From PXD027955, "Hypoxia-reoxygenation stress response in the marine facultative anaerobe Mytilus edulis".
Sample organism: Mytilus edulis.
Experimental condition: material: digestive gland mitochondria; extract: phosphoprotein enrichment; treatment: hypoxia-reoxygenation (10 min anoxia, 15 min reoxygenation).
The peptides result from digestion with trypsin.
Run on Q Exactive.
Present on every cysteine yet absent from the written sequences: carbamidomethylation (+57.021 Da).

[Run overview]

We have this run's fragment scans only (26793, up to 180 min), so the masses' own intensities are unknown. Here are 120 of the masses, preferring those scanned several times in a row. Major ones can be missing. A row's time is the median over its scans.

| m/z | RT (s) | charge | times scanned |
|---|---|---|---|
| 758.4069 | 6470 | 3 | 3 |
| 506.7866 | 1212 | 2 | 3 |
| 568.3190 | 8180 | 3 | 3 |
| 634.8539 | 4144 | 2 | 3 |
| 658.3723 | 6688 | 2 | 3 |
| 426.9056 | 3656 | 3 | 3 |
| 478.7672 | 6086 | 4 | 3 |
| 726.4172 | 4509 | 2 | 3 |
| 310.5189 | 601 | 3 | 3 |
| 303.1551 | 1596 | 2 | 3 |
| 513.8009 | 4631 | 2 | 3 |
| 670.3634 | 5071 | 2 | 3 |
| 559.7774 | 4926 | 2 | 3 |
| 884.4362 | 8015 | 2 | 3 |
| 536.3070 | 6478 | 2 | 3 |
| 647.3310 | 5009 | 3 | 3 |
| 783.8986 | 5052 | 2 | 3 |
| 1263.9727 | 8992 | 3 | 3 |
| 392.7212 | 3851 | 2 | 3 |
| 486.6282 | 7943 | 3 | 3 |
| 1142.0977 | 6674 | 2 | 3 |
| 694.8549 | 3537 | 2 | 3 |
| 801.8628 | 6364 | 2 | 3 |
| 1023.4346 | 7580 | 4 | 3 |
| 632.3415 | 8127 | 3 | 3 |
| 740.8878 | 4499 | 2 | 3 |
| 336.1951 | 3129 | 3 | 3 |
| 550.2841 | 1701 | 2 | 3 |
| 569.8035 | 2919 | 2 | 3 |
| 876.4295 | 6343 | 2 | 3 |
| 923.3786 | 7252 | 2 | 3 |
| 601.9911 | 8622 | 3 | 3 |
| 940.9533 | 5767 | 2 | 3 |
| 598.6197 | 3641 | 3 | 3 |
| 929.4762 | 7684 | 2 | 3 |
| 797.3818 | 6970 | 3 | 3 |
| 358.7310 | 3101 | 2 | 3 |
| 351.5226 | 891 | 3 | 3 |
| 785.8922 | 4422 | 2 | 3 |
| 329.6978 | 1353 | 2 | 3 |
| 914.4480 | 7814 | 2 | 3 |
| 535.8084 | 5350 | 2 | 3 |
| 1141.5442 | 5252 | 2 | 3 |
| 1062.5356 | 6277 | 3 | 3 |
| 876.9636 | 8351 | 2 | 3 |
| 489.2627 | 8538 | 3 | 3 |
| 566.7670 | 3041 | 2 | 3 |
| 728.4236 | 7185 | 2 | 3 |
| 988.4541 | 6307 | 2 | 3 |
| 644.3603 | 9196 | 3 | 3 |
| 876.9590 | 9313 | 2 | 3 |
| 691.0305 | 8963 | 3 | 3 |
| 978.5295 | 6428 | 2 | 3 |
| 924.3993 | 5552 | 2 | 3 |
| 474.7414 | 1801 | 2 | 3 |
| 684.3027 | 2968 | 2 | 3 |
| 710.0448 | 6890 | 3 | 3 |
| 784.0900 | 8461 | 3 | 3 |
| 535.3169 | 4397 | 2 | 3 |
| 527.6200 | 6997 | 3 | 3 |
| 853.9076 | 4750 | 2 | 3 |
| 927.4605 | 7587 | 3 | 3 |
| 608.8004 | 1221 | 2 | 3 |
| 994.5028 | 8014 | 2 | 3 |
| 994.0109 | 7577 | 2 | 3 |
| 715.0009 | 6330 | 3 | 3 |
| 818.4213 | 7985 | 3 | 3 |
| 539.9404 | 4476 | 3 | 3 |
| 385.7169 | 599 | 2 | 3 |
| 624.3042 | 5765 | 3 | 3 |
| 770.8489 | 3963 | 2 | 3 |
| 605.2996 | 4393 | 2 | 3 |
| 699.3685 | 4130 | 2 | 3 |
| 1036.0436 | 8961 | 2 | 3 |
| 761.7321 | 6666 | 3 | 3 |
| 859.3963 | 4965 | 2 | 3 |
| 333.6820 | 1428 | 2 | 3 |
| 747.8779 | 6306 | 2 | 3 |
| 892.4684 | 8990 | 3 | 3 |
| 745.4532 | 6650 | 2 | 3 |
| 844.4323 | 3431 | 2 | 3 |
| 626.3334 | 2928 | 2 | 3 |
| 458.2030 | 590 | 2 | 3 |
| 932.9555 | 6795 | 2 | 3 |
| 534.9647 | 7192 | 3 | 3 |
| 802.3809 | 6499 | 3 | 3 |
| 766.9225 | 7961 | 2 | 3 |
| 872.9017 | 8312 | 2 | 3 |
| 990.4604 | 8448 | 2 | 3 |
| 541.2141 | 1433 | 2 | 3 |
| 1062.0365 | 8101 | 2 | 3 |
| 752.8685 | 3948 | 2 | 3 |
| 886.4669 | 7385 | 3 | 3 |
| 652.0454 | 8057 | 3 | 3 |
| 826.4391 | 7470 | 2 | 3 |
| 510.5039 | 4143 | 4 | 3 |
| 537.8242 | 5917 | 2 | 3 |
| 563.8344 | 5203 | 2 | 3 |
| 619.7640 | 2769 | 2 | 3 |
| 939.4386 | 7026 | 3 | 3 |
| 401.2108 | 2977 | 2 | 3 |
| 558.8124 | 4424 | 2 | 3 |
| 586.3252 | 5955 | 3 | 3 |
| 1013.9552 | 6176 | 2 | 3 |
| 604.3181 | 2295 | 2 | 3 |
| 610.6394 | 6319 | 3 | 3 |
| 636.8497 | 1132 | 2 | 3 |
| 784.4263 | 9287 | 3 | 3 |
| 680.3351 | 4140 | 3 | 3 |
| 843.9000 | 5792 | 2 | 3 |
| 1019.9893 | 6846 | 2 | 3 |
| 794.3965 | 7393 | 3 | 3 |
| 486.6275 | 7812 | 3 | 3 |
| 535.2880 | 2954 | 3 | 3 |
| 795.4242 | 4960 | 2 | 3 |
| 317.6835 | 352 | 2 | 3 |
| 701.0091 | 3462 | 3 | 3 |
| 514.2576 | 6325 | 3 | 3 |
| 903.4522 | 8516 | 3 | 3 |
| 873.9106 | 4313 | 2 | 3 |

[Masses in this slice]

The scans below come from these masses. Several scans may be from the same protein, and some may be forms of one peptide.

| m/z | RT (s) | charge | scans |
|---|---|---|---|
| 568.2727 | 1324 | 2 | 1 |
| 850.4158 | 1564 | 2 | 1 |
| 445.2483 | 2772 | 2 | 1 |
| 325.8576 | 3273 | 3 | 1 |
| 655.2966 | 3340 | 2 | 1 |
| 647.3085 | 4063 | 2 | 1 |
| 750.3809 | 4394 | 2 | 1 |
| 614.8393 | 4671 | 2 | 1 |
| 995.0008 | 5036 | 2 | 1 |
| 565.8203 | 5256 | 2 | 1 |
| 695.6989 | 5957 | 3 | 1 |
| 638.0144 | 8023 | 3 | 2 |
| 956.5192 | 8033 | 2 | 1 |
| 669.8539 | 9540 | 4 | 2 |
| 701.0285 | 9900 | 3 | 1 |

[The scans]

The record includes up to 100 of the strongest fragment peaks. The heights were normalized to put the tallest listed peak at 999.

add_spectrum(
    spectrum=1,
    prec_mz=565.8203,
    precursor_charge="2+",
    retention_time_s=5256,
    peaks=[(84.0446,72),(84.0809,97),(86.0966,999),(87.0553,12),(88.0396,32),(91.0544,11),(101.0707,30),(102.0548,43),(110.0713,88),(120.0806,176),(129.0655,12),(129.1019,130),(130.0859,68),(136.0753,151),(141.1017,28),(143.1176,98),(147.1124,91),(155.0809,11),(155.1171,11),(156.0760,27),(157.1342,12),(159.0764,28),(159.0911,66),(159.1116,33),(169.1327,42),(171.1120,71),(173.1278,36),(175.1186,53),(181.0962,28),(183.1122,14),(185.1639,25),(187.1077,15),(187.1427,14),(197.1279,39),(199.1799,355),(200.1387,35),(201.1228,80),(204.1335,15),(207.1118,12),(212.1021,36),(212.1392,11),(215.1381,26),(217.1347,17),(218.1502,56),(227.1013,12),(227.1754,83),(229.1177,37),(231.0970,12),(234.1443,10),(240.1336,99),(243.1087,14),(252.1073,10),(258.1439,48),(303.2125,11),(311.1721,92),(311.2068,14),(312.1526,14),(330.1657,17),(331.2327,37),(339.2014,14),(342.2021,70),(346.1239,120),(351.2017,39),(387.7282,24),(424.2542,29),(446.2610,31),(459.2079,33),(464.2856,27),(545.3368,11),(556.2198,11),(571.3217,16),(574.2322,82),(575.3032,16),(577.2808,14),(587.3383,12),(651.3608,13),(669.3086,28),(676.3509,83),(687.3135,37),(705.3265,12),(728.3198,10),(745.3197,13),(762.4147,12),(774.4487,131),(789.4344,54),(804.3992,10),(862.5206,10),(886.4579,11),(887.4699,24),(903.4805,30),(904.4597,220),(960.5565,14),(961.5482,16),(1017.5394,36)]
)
Peak identities:
Imm-L/I 86.0966
a2 199.1799
y8 904.4597
y1-H2O 129.1019
int(TED) 346.1239
Imm-K-NH3 84.0809
y1 147.1124
y6 676.3509
b2 227.1754
y2-NH3 201.1228
Imm-E-H2O 84.0446
b3 342.2021
y1-NH3 130.0859
y2 218.1502
y7 789.4344
Imm-E 102.0548
int(IT-H2O) 197.1279
int(ID) 229.1177
y3 331.2327
y9 1017.5394
y2-H2O 200.1387
int(DITE) 459.2079
Imm-D 88.0396
y4 446.2610
int(IT) 215.1381
y6-NH3^2+ 330.1657
y5 575.3032
int(IT-CO) 187.1427
int(TE) 231.0970
y8-H2O 886.4579
Assignment: IIDITEDIAK
Probability correct: 99%
Protein: TBC1D8_9 (MEDL_35281, A0A8S3SZ06)

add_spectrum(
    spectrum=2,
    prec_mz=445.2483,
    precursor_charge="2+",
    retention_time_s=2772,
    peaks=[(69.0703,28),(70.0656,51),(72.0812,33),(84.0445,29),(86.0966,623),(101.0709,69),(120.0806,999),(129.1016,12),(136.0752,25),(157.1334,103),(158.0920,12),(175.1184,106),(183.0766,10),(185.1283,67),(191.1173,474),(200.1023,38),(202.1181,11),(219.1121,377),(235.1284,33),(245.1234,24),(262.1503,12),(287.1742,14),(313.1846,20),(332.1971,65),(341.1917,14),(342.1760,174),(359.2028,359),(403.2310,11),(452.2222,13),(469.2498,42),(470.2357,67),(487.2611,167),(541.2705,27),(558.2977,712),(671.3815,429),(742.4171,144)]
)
Peak identities:
Imm-F 120.0806
y5 558.2977
Imm-L/I 86.0966
a2 191.1173
y6 671.3815
b2 219.1121
y3 359.2028
y3-NH3 342.1760
y4 487.2611
y7 742.4171
y1 175.1184
int(AI-CO) 157.1334
Imm-Q 101.0709
y4-NH3 470.2357
int(AI) 185.1283
b3 332.1971
Imm-P 70.0656
y4-H2O 469.2498
int(AQ) 200.1023
y4-H2O^2+ 235.1284
Imm-Q-NH3 84.0445
y5-NH3 541.2705
y2-NH3 245.1234
int(IAQ) 313.1846
y3-H2O 341.1917
y2 262.1503
y1-NH3 158.0920
b4 403.2310
Assignment: FAIAQPSR
Probability correct: 99%
Protein: NDRG1 (MEDL_17547, A0A8S3R4N5)

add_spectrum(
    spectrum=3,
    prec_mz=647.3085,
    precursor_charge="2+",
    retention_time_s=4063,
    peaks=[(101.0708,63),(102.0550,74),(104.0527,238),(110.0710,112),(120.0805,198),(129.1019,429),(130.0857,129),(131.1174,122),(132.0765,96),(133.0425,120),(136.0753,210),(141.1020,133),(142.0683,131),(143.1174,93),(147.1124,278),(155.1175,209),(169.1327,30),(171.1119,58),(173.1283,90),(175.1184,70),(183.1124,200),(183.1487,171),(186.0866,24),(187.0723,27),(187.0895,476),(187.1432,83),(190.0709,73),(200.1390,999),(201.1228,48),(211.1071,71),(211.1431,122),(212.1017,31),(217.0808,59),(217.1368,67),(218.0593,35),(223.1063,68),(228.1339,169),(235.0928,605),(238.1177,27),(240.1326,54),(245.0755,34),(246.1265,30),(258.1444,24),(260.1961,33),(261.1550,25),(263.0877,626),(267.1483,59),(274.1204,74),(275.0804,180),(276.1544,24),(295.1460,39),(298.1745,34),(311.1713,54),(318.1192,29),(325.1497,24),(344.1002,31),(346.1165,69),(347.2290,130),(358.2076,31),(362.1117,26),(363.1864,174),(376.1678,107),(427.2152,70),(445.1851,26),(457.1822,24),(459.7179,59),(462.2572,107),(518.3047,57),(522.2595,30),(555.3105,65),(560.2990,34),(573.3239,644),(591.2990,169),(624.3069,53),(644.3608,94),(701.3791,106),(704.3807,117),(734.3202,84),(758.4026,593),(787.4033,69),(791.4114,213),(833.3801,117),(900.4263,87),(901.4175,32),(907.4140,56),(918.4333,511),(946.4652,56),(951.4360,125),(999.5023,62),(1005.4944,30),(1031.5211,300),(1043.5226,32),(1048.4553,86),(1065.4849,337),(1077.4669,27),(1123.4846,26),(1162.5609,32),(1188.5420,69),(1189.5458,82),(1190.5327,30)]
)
Peak identities:
y5 573.3239
b2 263.0877
a2 235.0928
y8 758.4026
y9 918.4333
y1-H2O 129.1019
y10 1031.5211
y1 147.1124
Imm-M 104.0527
int(CGG) 275.0804
y3 363.1864
y1-NH3 130.0857
Imm-C(cam) 133.0425
b3 376.1678
y7 701.3791
y6 644.3608
y9-H2O 900.4263
Imm-E 102.0550
int(PLSE) 427.2152
int(CGGA) 346.1165
y5-H2O 555.3105
y9^2+ 459.7179
int(PLS) 298.1745
b2-H2O 245.0755
y11 1162.5609
y2-H2O 258.1444
y2 276.1544
int(GGA) 186.0866
Assignment: MMLCGGAPLSEK
Probability correct: 90%
Protein: long-chain-fatty-acid--CoA ligase (MEDL_7214, A0A8S3Q9C2)

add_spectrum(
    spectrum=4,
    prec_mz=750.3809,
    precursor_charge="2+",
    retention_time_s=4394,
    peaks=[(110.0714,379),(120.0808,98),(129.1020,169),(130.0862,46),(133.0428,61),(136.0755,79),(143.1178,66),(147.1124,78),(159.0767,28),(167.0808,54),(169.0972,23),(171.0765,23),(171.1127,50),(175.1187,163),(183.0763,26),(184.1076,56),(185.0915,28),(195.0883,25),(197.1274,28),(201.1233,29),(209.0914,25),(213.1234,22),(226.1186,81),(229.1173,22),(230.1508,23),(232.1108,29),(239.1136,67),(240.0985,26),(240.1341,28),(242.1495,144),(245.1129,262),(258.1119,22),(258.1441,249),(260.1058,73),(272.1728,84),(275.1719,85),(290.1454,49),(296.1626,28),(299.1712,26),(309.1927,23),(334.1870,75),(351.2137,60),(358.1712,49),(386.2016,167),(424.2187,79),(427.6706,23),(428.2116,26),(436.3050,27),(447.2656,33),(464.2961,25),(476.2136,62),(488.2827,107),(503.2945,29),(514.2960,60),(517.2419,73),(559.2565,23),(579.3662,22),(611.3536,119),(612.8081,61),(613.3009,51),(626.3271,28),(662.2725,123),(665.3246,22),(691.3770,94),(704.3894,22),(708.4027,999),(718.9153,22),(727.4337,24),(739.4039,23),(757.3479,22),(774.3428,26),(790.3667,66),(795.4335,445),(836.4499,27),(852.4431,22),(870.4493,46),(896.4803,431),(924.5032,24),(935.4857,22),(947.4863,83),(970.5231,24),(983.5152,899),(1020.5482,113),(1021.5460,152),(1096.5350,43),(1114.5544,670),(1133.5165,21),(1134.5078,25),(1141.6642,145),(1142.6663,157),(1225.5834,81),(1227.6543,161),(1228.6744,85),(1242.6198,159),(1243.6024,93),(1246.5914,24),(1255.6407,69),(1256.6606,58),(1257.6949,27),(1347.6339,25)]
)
Peak identities:
y6 708.4027
y9 983.5152
y10 1114.5544
y7 795.4335
y8 896.4803
y2 245.1129
b3 258.1441
b4 386.2016
a12 1227.6543
y11 1242.6198
int(IQ) 242.1495
y5 611.3536
y6-NH3 691.3770
y11-NH3 1225.5834
b5 517.2419
int(QM) 260.1058
b12 1255.6407
int(GI-CO) 143.1178
y11-H2O^2+ 612.8081
int(PPR) 351.2137
y4 514.2960
int(SP-H2O) 167.0808
y11-NH3^2+ 613.3009
int(GI) 171.1127
y10-H2O 1096.5350
int(QM-CO) 232.1108
b3-H2O 240.1341
int(SP) 185.0915
int(GIQ) 299.1712
b8-H2O 774.3428
int(PPRI) 464.2961
a3 230.1508
Assignment: SGIQMSTSPPRIPE
Probability correct: 99%
Protein: NDRG1 (MEDL_17547, A0A8S3R4N5)

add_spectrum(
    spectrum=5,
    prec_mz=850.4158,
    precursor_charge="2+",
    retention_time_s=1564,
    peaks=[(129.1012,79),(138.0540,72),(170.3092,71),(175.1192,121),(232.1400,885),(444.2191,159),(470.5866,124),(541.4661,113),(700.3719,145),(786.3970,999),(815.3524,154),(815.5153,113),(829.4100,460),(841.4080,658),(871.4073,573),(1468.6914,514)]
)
Peak identities:
y2 232.1400
p-H2O^2+ 841.4080
b7 871.4073
b12 1468.6914
y7 829.4100
y4 444.2191
y6 700.3719
y1 175.1192
Assignment: EVLREEDEKQPN[Deamidated]GR
Probability correct: 90%
Protein: long-chain-fatty-acid--CoA ligase (MEDL_7214, A0A8S3Q9C2)

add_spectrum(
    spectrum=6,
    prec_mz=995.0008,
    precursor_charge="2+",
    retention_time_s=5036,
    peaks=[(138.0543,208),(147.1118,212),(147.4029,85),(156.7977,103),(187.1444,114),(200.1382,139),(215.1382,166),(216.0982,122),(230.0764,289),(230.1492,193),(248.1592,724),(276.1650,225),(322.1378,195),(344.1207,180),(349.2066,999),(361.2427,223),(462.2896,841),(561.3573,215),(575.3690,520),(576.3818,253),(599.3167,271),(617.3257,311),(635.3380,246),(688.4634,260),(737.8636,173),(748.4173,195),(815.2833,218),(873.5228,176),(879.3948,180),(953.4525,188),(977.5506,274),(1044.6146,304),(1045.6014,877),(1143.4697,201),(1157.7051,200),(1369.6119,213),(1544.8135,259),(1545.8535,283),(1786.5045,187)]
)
Peak identities:
y3 349.2066
y4 462.2896
y2 248.1592
y5 575.3690
y10 1044.6146
b2 230.0764
y6 688.4634
y15 1544.8135
b8-NH3 815.2833
y1 147.1118
y11 1157.7051
y2-H2O 230.1492
b3 344.1207
int(IT) 215.1382
int(NT) 216.0982
int(IT-CO) 187.1444
Assignment: NDNTSGNELGNNALIITTK
Probability correct: 99%
Protein: TBC1D8_9 (MEDL_35281, A0A8S3SZ06)

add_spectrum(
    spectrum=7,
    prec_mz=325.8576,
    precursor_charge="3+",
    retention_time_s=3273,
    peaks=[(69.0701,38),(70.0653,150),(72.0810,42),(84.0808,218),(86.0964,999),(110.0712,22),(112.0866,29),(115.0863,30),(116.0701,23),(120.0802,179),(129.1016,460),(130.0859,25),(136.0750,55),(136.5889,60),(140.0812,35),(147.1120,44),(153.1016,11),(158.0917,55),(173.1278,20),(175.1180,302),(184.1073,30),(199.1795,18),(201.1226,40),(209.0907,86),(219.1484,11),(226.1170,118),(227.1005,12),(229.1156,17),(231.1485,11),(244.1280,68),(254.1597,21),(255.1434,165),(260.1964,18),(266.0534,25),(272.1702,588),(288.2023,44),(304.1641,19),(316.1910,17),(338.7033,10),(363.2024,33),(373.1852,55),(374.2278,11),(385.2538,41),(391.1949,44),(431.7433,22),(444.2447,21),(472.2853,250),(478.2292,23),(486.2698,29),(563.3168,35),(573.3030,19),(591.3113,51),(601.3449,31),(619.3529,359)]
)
Peak identities:
Imm-L/I 86.0964
y2 272.1702
y5 619.3529
y1 175.1180
y4 472.2853
Imm-K-NH3 84.0808
Imm-F 120.0802
y2-NH3 255.1434
Imm-P 70.0653
b4-NH3^2+ 244.1280
y2^2+ 136.5889
y1-NH3 158.0917
b5 591.3113
int(DKF) 391.1949
y3 385.2538
a2 201.1226
a5 563.3168
int(KFS) 363.2024
y5-H2O 601.3449
b4-H2O 486.2698
Imm-R-NH3 112.0866
int(DKFS) 478.2292
y7^2+ 431.7433
y2-H2O 254.1597
b5-H2O 573.3030
b2 229.1156
y6^2+ 374.2278
Assignment: LDKFSIPR
Probability correct: 99%
Protein: long-chain-fatty-acid--CoA ligase (MEDL_7214, A0A8S3Q9C2)

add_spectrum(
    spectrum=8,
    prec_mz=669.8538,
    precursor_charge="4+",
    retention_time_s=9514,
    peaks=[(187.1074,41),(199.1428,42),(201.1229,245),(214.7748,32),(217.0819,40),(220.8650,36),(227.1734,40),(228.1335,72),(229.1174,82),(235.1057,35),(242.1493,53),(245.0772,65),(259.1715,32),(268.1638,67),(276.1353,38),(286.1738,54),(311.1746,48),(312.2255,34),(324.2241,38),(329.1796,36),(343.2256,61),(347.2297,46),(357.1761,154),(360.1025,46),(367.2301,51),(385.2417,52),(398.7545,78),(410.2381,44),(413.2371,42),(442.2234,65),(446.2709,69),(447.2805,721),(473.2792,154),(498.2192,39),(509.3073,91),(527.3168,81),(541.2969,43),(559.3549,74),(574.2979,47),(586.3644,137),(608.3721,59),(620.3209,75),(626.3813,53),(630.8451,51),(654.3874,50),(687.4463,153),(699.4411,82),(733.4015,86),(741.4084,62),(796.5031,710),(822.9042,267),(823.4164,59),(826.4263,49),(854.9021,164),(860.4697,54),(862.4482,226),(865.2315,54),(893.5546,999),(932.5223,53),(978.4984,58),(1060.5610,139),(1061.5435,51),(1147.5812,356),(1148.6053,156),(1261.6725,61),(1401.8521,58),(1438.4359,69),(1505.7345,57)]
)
Peak identities: no assignments
Assignment: no confident match
Part of the spectrum fits: VVSVIGAVVDVQFDEDLPPILNALR (4+), giving b2 199.1428, b3 286.1738, b4 385.2417, y5 586.3644, y7 796.5031, y8 893.5546

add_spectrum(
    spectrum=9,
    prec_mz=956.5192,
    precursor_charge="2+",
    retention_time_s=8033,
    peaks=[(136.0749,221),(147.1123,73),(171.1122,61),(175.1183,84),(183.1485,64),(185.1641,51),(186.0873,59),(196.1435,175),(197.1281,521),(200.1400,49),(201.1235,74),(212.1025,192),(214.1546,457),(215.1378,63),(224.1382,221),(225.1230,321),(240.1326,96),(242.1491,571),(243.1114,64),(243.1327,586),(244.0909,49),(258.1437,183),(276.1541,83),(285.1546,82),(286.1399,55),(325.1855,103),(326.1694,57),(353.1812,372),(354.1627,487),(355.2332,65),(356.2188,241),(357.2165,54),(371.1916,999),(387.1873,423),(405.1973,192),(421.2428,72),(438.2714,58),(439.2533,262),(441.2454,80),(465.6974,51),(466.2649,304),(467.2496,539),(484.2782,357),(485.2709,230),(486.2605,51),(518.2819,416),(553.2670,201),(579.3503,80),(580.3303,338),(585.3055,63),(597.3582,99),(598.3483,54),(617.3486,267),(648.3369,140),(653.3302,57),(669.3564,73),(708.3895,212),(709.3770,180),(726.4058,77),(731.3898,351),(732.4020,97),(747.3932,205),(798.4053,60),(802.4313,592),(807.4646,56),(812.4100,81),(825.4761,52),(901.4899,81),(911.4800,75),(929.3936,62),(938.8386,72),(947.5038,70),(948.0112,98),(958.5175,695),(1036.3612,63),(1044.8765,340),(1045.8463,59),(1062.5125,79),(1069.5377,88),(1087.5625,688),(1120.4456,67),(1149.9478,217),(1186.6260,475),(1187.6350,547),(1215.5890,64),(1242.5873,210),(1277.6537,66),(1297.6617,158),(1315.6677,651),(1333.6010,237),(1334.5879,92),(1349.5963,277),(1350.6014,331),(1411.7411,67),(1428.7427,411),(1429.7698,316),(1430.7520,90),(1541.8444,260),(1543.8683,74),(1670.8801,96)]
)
Peak identities:
b3 371.1916
y9 958.5175
y10 1087.5625
y12 1315.6677
y7 802.4313
int(LE) 243.1327
b2 242.1491
y11 iso1 1187.6350
b4-NH3 467.2496
b3-NH3 354.1627
y11 1186.6260
a2 214.1546
y3-H2O 387.1873
y4 518.2819
y13 1428.7427
b3-H2O 353.1812
b4 484.2782
y6 731.3898
b5-NH3 580.3303
b2-NH3 225.1230
b4-H2O 466.2649
y5 617.3486
y14 1541.8444
int(LEL) 356.2188
b2-H2O 224.1382
b6-H2O 708.3895
y3 405.1973
y2-H2O 258.1437
b6-NH3 709.3770
y12-H2O 1297.6617
b5 597.3582
p-NH3^2+ 948.0112
y15 1670.8801
y10-H2O 1069.5377
y2 276.1541
int(VAN) 285.1546
y8 901.4899
b5-H2O 579.3503
b6 726.4058
y1 147.1123
p-H2O^2+ 947.5038
y13-NH3 1411.7411
y11-NH3^2+ 585.3055
int(LE-CO) 215.1378
int(VA) 171.1122
int(AN) 186.0873
b7-H2O 807.4646
int(VEG) 286.1399
b7 825.4761
Assignment: QLELLEVEGVANVIEEK
Probability correct: 99%
Protein: NDRG1 (MEDL_17547, A0A8S3R4N5)

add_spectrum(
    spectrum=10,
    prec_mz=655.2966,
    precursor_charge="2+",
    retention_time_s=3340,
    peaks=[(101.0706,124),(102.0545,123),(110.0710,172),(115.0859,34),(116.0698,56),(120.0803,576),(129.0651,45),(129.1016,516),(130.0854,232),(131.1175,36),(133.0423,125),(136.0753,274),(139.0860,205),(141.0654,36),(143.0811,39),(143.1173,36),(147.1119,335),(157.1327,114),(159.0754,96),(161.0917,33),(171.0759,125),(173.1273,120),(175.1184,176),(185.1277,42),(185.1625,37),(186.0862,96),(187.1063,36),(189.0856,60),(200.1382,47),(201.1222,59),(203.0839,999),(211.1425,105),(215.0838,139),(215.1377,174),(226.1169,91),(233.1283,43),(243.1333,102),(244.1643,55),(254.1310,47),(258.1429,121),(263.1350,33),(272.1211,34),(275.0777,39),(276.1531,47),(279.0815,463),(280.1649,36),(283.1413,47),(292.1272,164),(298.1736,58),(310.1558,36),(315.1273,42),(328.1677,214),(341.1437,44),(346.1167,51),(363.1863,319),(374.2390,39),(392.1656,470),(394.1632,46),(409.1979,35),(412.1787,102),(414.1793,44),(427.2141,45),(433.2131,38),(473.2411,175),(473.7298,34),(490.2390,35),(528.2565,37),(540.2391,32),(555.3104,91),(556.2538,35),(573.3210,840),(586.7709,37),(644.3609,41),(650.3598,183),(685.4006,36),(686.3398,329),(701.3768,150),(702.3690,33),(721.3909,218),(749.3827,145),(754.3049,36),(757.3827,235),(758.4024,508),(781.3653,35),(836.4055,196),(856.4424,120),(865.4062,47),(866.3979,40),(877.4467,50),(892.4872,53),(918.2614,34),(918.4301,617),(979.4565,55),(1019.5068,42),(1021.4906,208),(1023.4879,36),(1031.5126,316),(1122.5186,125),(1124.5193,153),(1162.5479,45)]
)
Relative to scan 3, this peptide measures about 15.98 Da heavier. Recurring here: that scan's y3, y5, y6, y7, y8, y9, y10 and y11.
Peak identities:
y5 573.3210
y9 918.4301
y1-H2O 129.1016
y8 758.4024
b3 392.1656
b2 279.0815
y1 147.1119
y3 363.1863
y10 1031.5126
y1-NH3 130.0854
b3-CH4SO 328.1677
y7 701.3768
b2-CH4SO 215.0838
Imm-C(cam) 133.0423
Imm-E 102.0545
y2-H2O 258.1429
int(GGA) 186.0862
int(GAP) 226.1169
y5-H2O 555.3104
int(PLS) 298.1736
int(CGGA) 346.1167
y2 276.1531
y11 1162.5479
int(PLSE) 427.2141
y6 644.3609
int(CGG) 275.0777
int(PLS-H2O) 280.1649
Assignment: M[Oxidation]MLCGGAPLSEK
Probability correct: 85%
Runners-up: something else, probability 15%
Protein: long-chain-fatty-acid--CoA ligase (MEDL_7214, A0A8S3Q9C2)

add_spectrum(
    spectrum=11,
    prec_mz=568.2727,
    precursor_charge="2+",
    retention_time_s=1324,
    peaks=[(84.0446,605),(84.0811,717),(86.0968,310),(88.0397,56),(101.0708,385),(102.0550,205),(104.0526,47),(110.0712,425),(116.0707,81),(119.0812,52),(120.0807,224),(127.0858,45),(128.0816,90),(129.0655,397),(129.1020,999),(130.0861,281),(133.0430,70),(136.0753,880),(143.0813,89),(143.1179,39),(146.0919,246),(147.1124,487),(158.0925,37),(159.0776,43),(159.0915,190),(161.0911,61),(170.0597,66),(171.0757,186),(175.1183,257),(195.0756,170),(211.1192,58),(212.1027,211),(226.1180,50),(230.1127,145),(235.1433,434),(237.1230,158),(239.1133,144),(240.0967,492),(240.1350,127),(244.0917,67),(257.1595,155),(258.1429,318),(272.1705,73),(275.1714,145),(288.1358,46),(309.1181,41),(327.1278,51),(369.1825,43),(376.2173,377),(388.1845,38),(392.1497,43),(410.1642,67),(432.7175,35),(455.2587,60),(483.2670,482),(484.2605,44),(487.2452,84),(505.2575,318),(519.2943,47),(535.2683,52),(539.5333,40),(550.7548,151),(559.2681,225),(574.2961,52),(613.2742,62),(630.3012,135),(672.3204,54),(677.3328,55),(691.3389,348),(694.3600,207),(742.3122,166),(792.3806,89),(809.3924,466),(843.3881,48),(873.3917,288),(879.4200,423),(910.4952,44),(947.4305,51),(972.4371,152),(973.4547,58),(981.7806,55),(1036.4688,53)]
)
Peak identities:
y1-H2O 129.1020
Imm-K-NH3 84.0811
Imm-E-H2O 84.0446
b2-NH3 240.0967
y1 147.1124
y7 879.4200
a1 101.0708
y3 376.2173
y5 691.3389
y2-NH3 258.1429
y4 505.2575
y1-NH3 130.0861
p-H2O^2+ 559.2681
Imm-E 102.0550
Imm-W 159.0915
b6-H2O 742.3122
y2-H2O 257.1595
y2 275.1714
b2-H2O 239.1133
y6 792.3806
y4-H2O 487.2452
b5-H2O 613.2742
b3-NH3 327.1278
y6-NH3^2+ 388.1845
Assignment: QQSTWETQK
Probability correct: 99%
Protein: TBC1D8_9 (MEDL_35281, A0A8S3SZ06)

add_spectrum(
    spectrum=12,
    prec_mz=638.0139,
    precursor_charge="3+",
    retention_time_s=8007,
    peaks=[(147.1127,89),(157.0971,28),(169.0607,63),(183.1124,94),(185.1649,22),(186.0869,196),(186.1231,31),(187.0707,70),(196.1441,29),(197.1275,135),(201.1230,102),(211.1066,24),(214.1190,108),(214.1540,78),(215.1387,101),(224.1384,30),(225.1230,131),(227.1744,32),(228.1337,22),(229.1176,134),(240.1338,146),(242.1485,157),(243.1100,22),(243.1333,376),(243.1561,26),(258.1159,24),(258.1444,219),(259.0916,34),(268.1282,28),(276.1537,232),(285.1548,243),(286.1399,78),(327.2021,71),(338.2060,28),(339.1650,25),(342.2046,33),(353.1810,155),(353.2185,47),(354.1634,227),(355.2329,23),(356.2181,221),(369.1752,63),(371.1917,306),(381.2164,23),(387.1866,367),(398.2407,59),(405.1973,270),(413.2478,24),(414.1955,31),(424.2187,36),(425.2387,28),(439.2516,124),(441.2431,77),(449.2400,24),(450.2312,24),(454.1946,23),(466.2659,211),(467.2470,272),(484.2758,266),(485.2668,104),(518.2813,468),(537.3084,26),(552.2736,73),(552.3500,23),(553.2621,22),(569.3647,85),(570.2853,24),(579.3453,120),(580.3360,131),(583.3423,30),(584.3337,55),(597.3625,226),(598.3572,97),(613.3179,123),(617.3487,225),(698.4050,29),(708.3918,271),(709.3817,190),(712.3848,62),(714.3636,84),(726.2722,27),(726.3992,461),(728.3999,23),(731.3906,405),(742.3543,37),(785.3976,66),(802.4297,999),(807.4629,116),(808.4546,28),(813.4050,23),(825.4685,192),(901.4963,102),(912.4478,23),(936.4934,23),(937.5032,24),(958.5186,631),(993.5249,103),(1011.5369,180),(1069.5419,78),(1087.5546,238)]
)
Same neutral mass as scan 9, in a different charge state and at about the same time. Recurring here: that scan's y3, y4, y5, y6, y7, y8, y9 and y10.
Peak identities:
y7 802.4297
y9 958.5186
y4 518.2813
b6 726.3992
y6 731.3906
int(LE) 243.1333
y3-H2O 387.1866
b3 371.1917
b4-NH3 467.2470
b6-H2O 708.3918
y3 405.1973
b4 484.2758
int(VAN) 285.1548
y10 1087.5546
y2 276.1537
b3-NH3 354.1634
b5 597.3625
y5 617.3487
int(LEL) 356.2181
y2-H2O 258.1444
b4-H2O 466.2659
int(AN) 186.0869
b7 825.4685
b6-NH3 709.3817
b9 1011.5369
b2 242.1485
b3-H2O 353.1810
int(EV) 229.1176
b2-NH3 225.1230
b5-NH3 580.3360
b5-H2O 579.3453
b7-H2O 807.4629
int(NV) 214.1190
b9-H2O 993.5249
int(EV-CO) 201.1230
y8 901.4963
int(LE-CO) 215.1387
y1 147.1127
a5 569.3647
y6-NH3 714.3636
a2 214.1540
int(VEG) 286.1399
y10-H2O 1069.5419
int(NVI) 327.2021
int(EG) 187.0707
y7-NH3 785.3976
int(EG-H2O) 169.0607
int(ANVI) 398.2407
int(EE) 259.0916
int(LEV) 342.2046
int(LL) 227.1744
int(NV-CO) 186.1231
b2-H2O 224.1384
a6 698.4050
int(VEG-H2O) 268.1282
int(GV) 157.0971
int(LEL-H2O) 338.2060
int(EV-H2O) 211.1066
b8-H2O iso1 937.5032
b8-H2O 936.4934
int(GVA) 228.1337
Assignment: QLELLEVEGVANVIEEK
Probability correct: 99%
Protein: NDRG1 (MEDL_17547, A0A8S3R4N5)

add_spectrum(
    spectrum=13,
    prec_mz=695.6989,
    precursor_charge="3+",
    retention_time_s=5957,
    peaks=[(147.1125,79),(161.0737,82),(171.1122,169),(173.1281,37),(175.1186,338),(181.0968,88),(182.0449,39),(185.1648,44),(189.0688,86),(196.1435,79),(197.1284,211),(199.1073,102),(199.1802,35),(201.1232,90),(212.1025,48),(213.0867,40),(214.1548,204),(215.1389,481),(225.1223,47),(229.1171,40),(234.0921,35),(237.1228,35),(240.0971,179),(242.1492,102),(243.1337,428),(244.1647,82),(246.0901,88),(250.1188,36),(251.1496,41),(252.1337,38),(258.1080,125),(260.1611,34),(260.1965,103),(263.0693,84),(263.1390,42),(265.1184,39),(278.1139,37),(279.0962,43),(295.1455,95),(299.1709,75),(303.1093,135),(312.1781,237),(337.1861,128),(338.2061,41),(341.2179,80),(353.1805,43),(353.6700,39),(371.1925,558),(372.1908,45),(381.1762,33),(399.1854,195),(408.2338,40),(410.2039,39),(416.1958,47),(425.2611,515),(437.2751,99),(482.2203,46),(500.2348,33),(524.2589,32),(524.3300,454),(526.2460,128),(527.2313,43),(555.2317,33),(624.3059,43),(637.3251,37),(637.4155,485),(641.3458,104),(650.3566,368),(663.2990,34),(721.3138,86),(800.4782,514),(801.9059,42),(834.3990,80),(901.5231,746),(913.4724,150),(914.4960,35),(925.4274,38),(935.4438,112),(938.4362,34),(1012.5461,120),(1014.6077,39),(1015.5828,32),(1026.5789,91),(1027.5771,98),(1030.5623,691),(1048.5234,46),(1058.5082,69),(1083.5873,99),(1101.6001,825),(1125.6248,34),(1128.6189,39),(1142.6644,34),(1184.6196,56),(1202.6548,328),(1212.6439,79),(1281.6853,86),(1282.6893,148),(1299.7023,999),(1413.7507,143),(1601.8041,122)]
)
Peak identities:
y11 1299.7023
y9 1101.6001
y7 901.5231
y8 1030.5623
b3 371.1925
y3 425.2611
y6 800.4782
y5 637.4155
a2 215.1389
y4 524.3300
b2 243.1337
y11^2+ 650.3566
y1 175.1186
y10 1202.6548
y2 312.1781
int(QI-CO) 214.1548
int(PTAE) 399.1854
int(EQ-H2O) 240.0971
int(IG) 171.1122
y16-NH3^2+ 913.4724
y11-NH3 1282.6893
y12 1413.7507
int(GMN) 303.1093
int(EQ) 258.1080
y14 1601.8041
y8-H2O 1012.5461
y11-H2O^2+ 641.3458
int(PT) 199.1073
int(QI) 242.1492
y9-H2O 1083.5873
int(PT-H2O) 181.0968
int(MN) 246.0901
y11-H2O 1281.6853
int(GM) 189.0688
int(GM-CO) 161.0737
int(QIG) 299.1709
int(NP) 212.1025
int(IGMN) 416.1958
b2-H2O 225.1223
b3-H2O 353.1805
int(LH) 251.1496
y3-NH3 408.2338
int(TY) 265.1184
int(TY-CO) 237.1228
int(PTAETY) 663.2990
int(PTAET) 500.2348
Assignment: LEQIGMNPTAETYLVLHR
Probability correct: 99%
Protein: NDRG1 (MEDL_17547, A0A8S3R4N5)

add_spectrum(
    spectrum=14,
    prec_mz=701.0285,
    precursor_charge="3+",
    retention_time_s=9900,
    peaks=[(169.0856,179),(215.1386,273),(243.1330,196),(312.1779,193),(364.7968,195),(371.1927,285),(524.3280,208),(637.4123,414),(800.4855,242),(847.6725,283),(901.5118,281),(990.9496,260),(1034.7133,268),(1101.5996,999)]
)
Relative to scan 13, this peptide measures about 15.99 Da heavier. The peaks in common include that scan's b2, b3, y2, y4, y5, y6, y7 and y9.
Peak identities:
y9 1101.5996
y5 637.4123
b3 371.1927
y7 901.5118
a2 215.1386
y6 800.4855
y4 524.3280
b2 243.1330
y2 312.1779
Assignment: LEQIGM[Oxidation]NPTAETYLVLHR
Probability correct: 90%
Protein: NDRG1 (MEDL_17547, A0A8S3R4N5)

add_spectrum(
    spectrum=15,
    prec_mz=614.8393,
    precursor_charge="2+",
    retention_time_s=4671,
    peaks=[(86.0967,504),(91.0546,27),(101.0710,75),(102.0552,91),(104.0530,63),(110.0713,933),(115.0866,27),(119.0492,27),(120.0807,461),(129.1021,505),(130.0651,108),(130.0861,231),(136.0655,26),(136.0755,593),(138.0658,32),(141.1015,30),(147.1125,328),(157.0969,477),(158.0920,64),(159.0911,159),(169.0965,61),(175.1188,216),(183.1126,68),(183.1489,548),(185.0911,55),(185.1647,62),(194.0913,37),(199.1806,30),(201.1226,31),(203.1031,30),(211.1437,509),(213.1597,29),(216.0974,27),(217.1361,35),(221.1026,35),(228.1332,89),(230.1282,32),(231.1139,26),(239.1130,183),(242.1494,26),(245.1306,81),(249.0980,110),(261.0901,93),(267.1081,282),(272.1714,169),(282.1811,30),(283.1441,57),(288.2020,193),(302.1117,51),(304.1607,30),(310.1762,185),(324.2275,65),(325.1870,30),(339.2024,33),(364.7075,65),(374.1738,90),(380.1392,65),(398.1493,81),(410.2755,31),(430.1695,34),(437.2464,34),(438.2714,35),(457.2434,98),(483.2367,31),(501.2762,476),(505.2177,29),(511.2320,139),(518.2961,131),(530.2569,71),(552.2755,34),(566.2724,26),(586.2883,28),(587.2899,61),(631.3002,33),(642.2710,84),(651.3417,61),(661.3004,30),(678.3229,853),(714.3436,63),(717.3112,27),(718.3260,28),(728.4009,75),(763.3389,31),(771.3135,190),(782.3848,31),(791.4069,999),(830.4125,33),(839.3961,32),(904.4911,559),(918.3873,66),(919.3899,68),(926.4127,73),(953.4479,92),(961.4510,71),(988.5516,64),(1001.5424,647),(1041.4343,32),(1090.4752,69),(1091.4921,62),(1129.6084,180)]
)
Peak identities:
y6 791.4069
y5 678.3229
y8 1001.5424
y7 904.4911
int(PL-CO) 183.1489
int(PL) 211.1437
a2 129.1021
Imm-L/I 86.0967
b2 157.0969
y8^2+ 501.2762
y1 175.1188
y2 288.2020
y10 1129.6084
y4 518.2961
Imm-E 102.0552
b3 228.1332
int(PLI) 324.2275
y1-NH3 158.0920
int(PLICTE) 714.3436
int(AP) 169.0965
b5 438.2714
int(GAPL) 339.2024
a5 410.2755
int(AP-CO) 141.1015
b4 325.1870
y5-NH3 661.3004
int(APL) 282.1811
Assignment: VGAPLICTELR
Probability correct: 99%
Protein: long-chain-fatty-acid--CoA ligase (MEDL_7214, A0A8S3Q9C2)

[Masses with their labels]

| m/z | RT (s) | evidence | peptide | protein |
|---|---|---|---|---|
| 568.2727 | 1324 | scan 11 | QQSTWETQK | TBC1D8_9 (A0A8S3SZ06) |
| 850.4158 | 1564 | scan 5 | EVLREEDEKQPN[Deamidated]GR | long-chain-fatty-acid--CoA ligase (A0A8S3Q9C2) |
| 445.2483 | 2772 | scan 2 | FAIAQPSR | NDRG1 (A0A8S3R4N5) |
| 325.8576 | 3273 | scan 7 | LDKFSIPR | long-chain-fatty-acid--CoA ligase (A0A8S3Q9C2) |
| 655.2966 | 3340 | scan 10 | M[Oxidation]MLCGGAPLSEK | long-chain-fatty-acid--CoA ligase (A0A8S3Q9C2) |
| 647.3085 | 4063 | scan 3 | MMLCGGAPLSEK | long-chain-fatty-acid--CoA ligase (A0A8S3Q9C2) |
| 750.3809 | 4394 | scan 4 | SGIQMSTSPPRIPE | NDRG1 (A0A8S3R4N5) |
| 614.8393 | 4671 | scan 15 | VGAPLICTELR | long-chain-fatty-acid--CoA ligase (A0A8S3Q9C2) |
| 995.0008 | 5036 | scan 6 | NDNTSGNELGNNALIITTK | TBC1D8_9 (A0A8S3SZ06) |
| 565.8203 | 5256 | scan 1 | IIDITEDIAK | TBC1D8_9 (A0A8S3SZ06) |
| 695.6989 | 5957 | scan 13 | LEQIGMNPTAETYLVLHR | NDRG1 (A0A8S3R4N5) |
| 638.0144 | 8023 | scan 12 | QLELLEVEGVANVIEEK | NDRG1 (A0A8S3R4N5) |
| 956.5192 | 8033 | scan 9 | QLELLEVEGVANVIEEK | NDRG1 (A0A8S3R4N5) |
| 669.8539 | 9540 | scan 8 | no label | - |
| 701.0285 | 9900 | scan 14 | LEQIGM[Oxidation]NPTAETYLVLHR | NDRG1 (A0A8S3R4N5) |

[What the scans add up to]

- Scans 1, 6 and 11: 3 peptides of TBC1D8_9 (MEDL_35281, A0A8S3SZ06). These scans cover residues 366-384, 1256-1265 and 1275-1283 of its 1288 residues.
- Scans 2, 4, 9, 12, 13 and 14: 4 peptides of NDRG1 (MEDL_17547, A0A8S3R4N5). These scans cover residues 126-133, 162-179, 265-281 and 353-366 of its 366 residues.
- Scans 3, 5, 7, 10 and 15: 4 peptides of long-chain-fatty-acid--CoA ligase (MEDL_7214, A0A8S3Q9C2). These scans cover residues 96-109, 435-446, 485-495 and 658-665 of its 706 residues.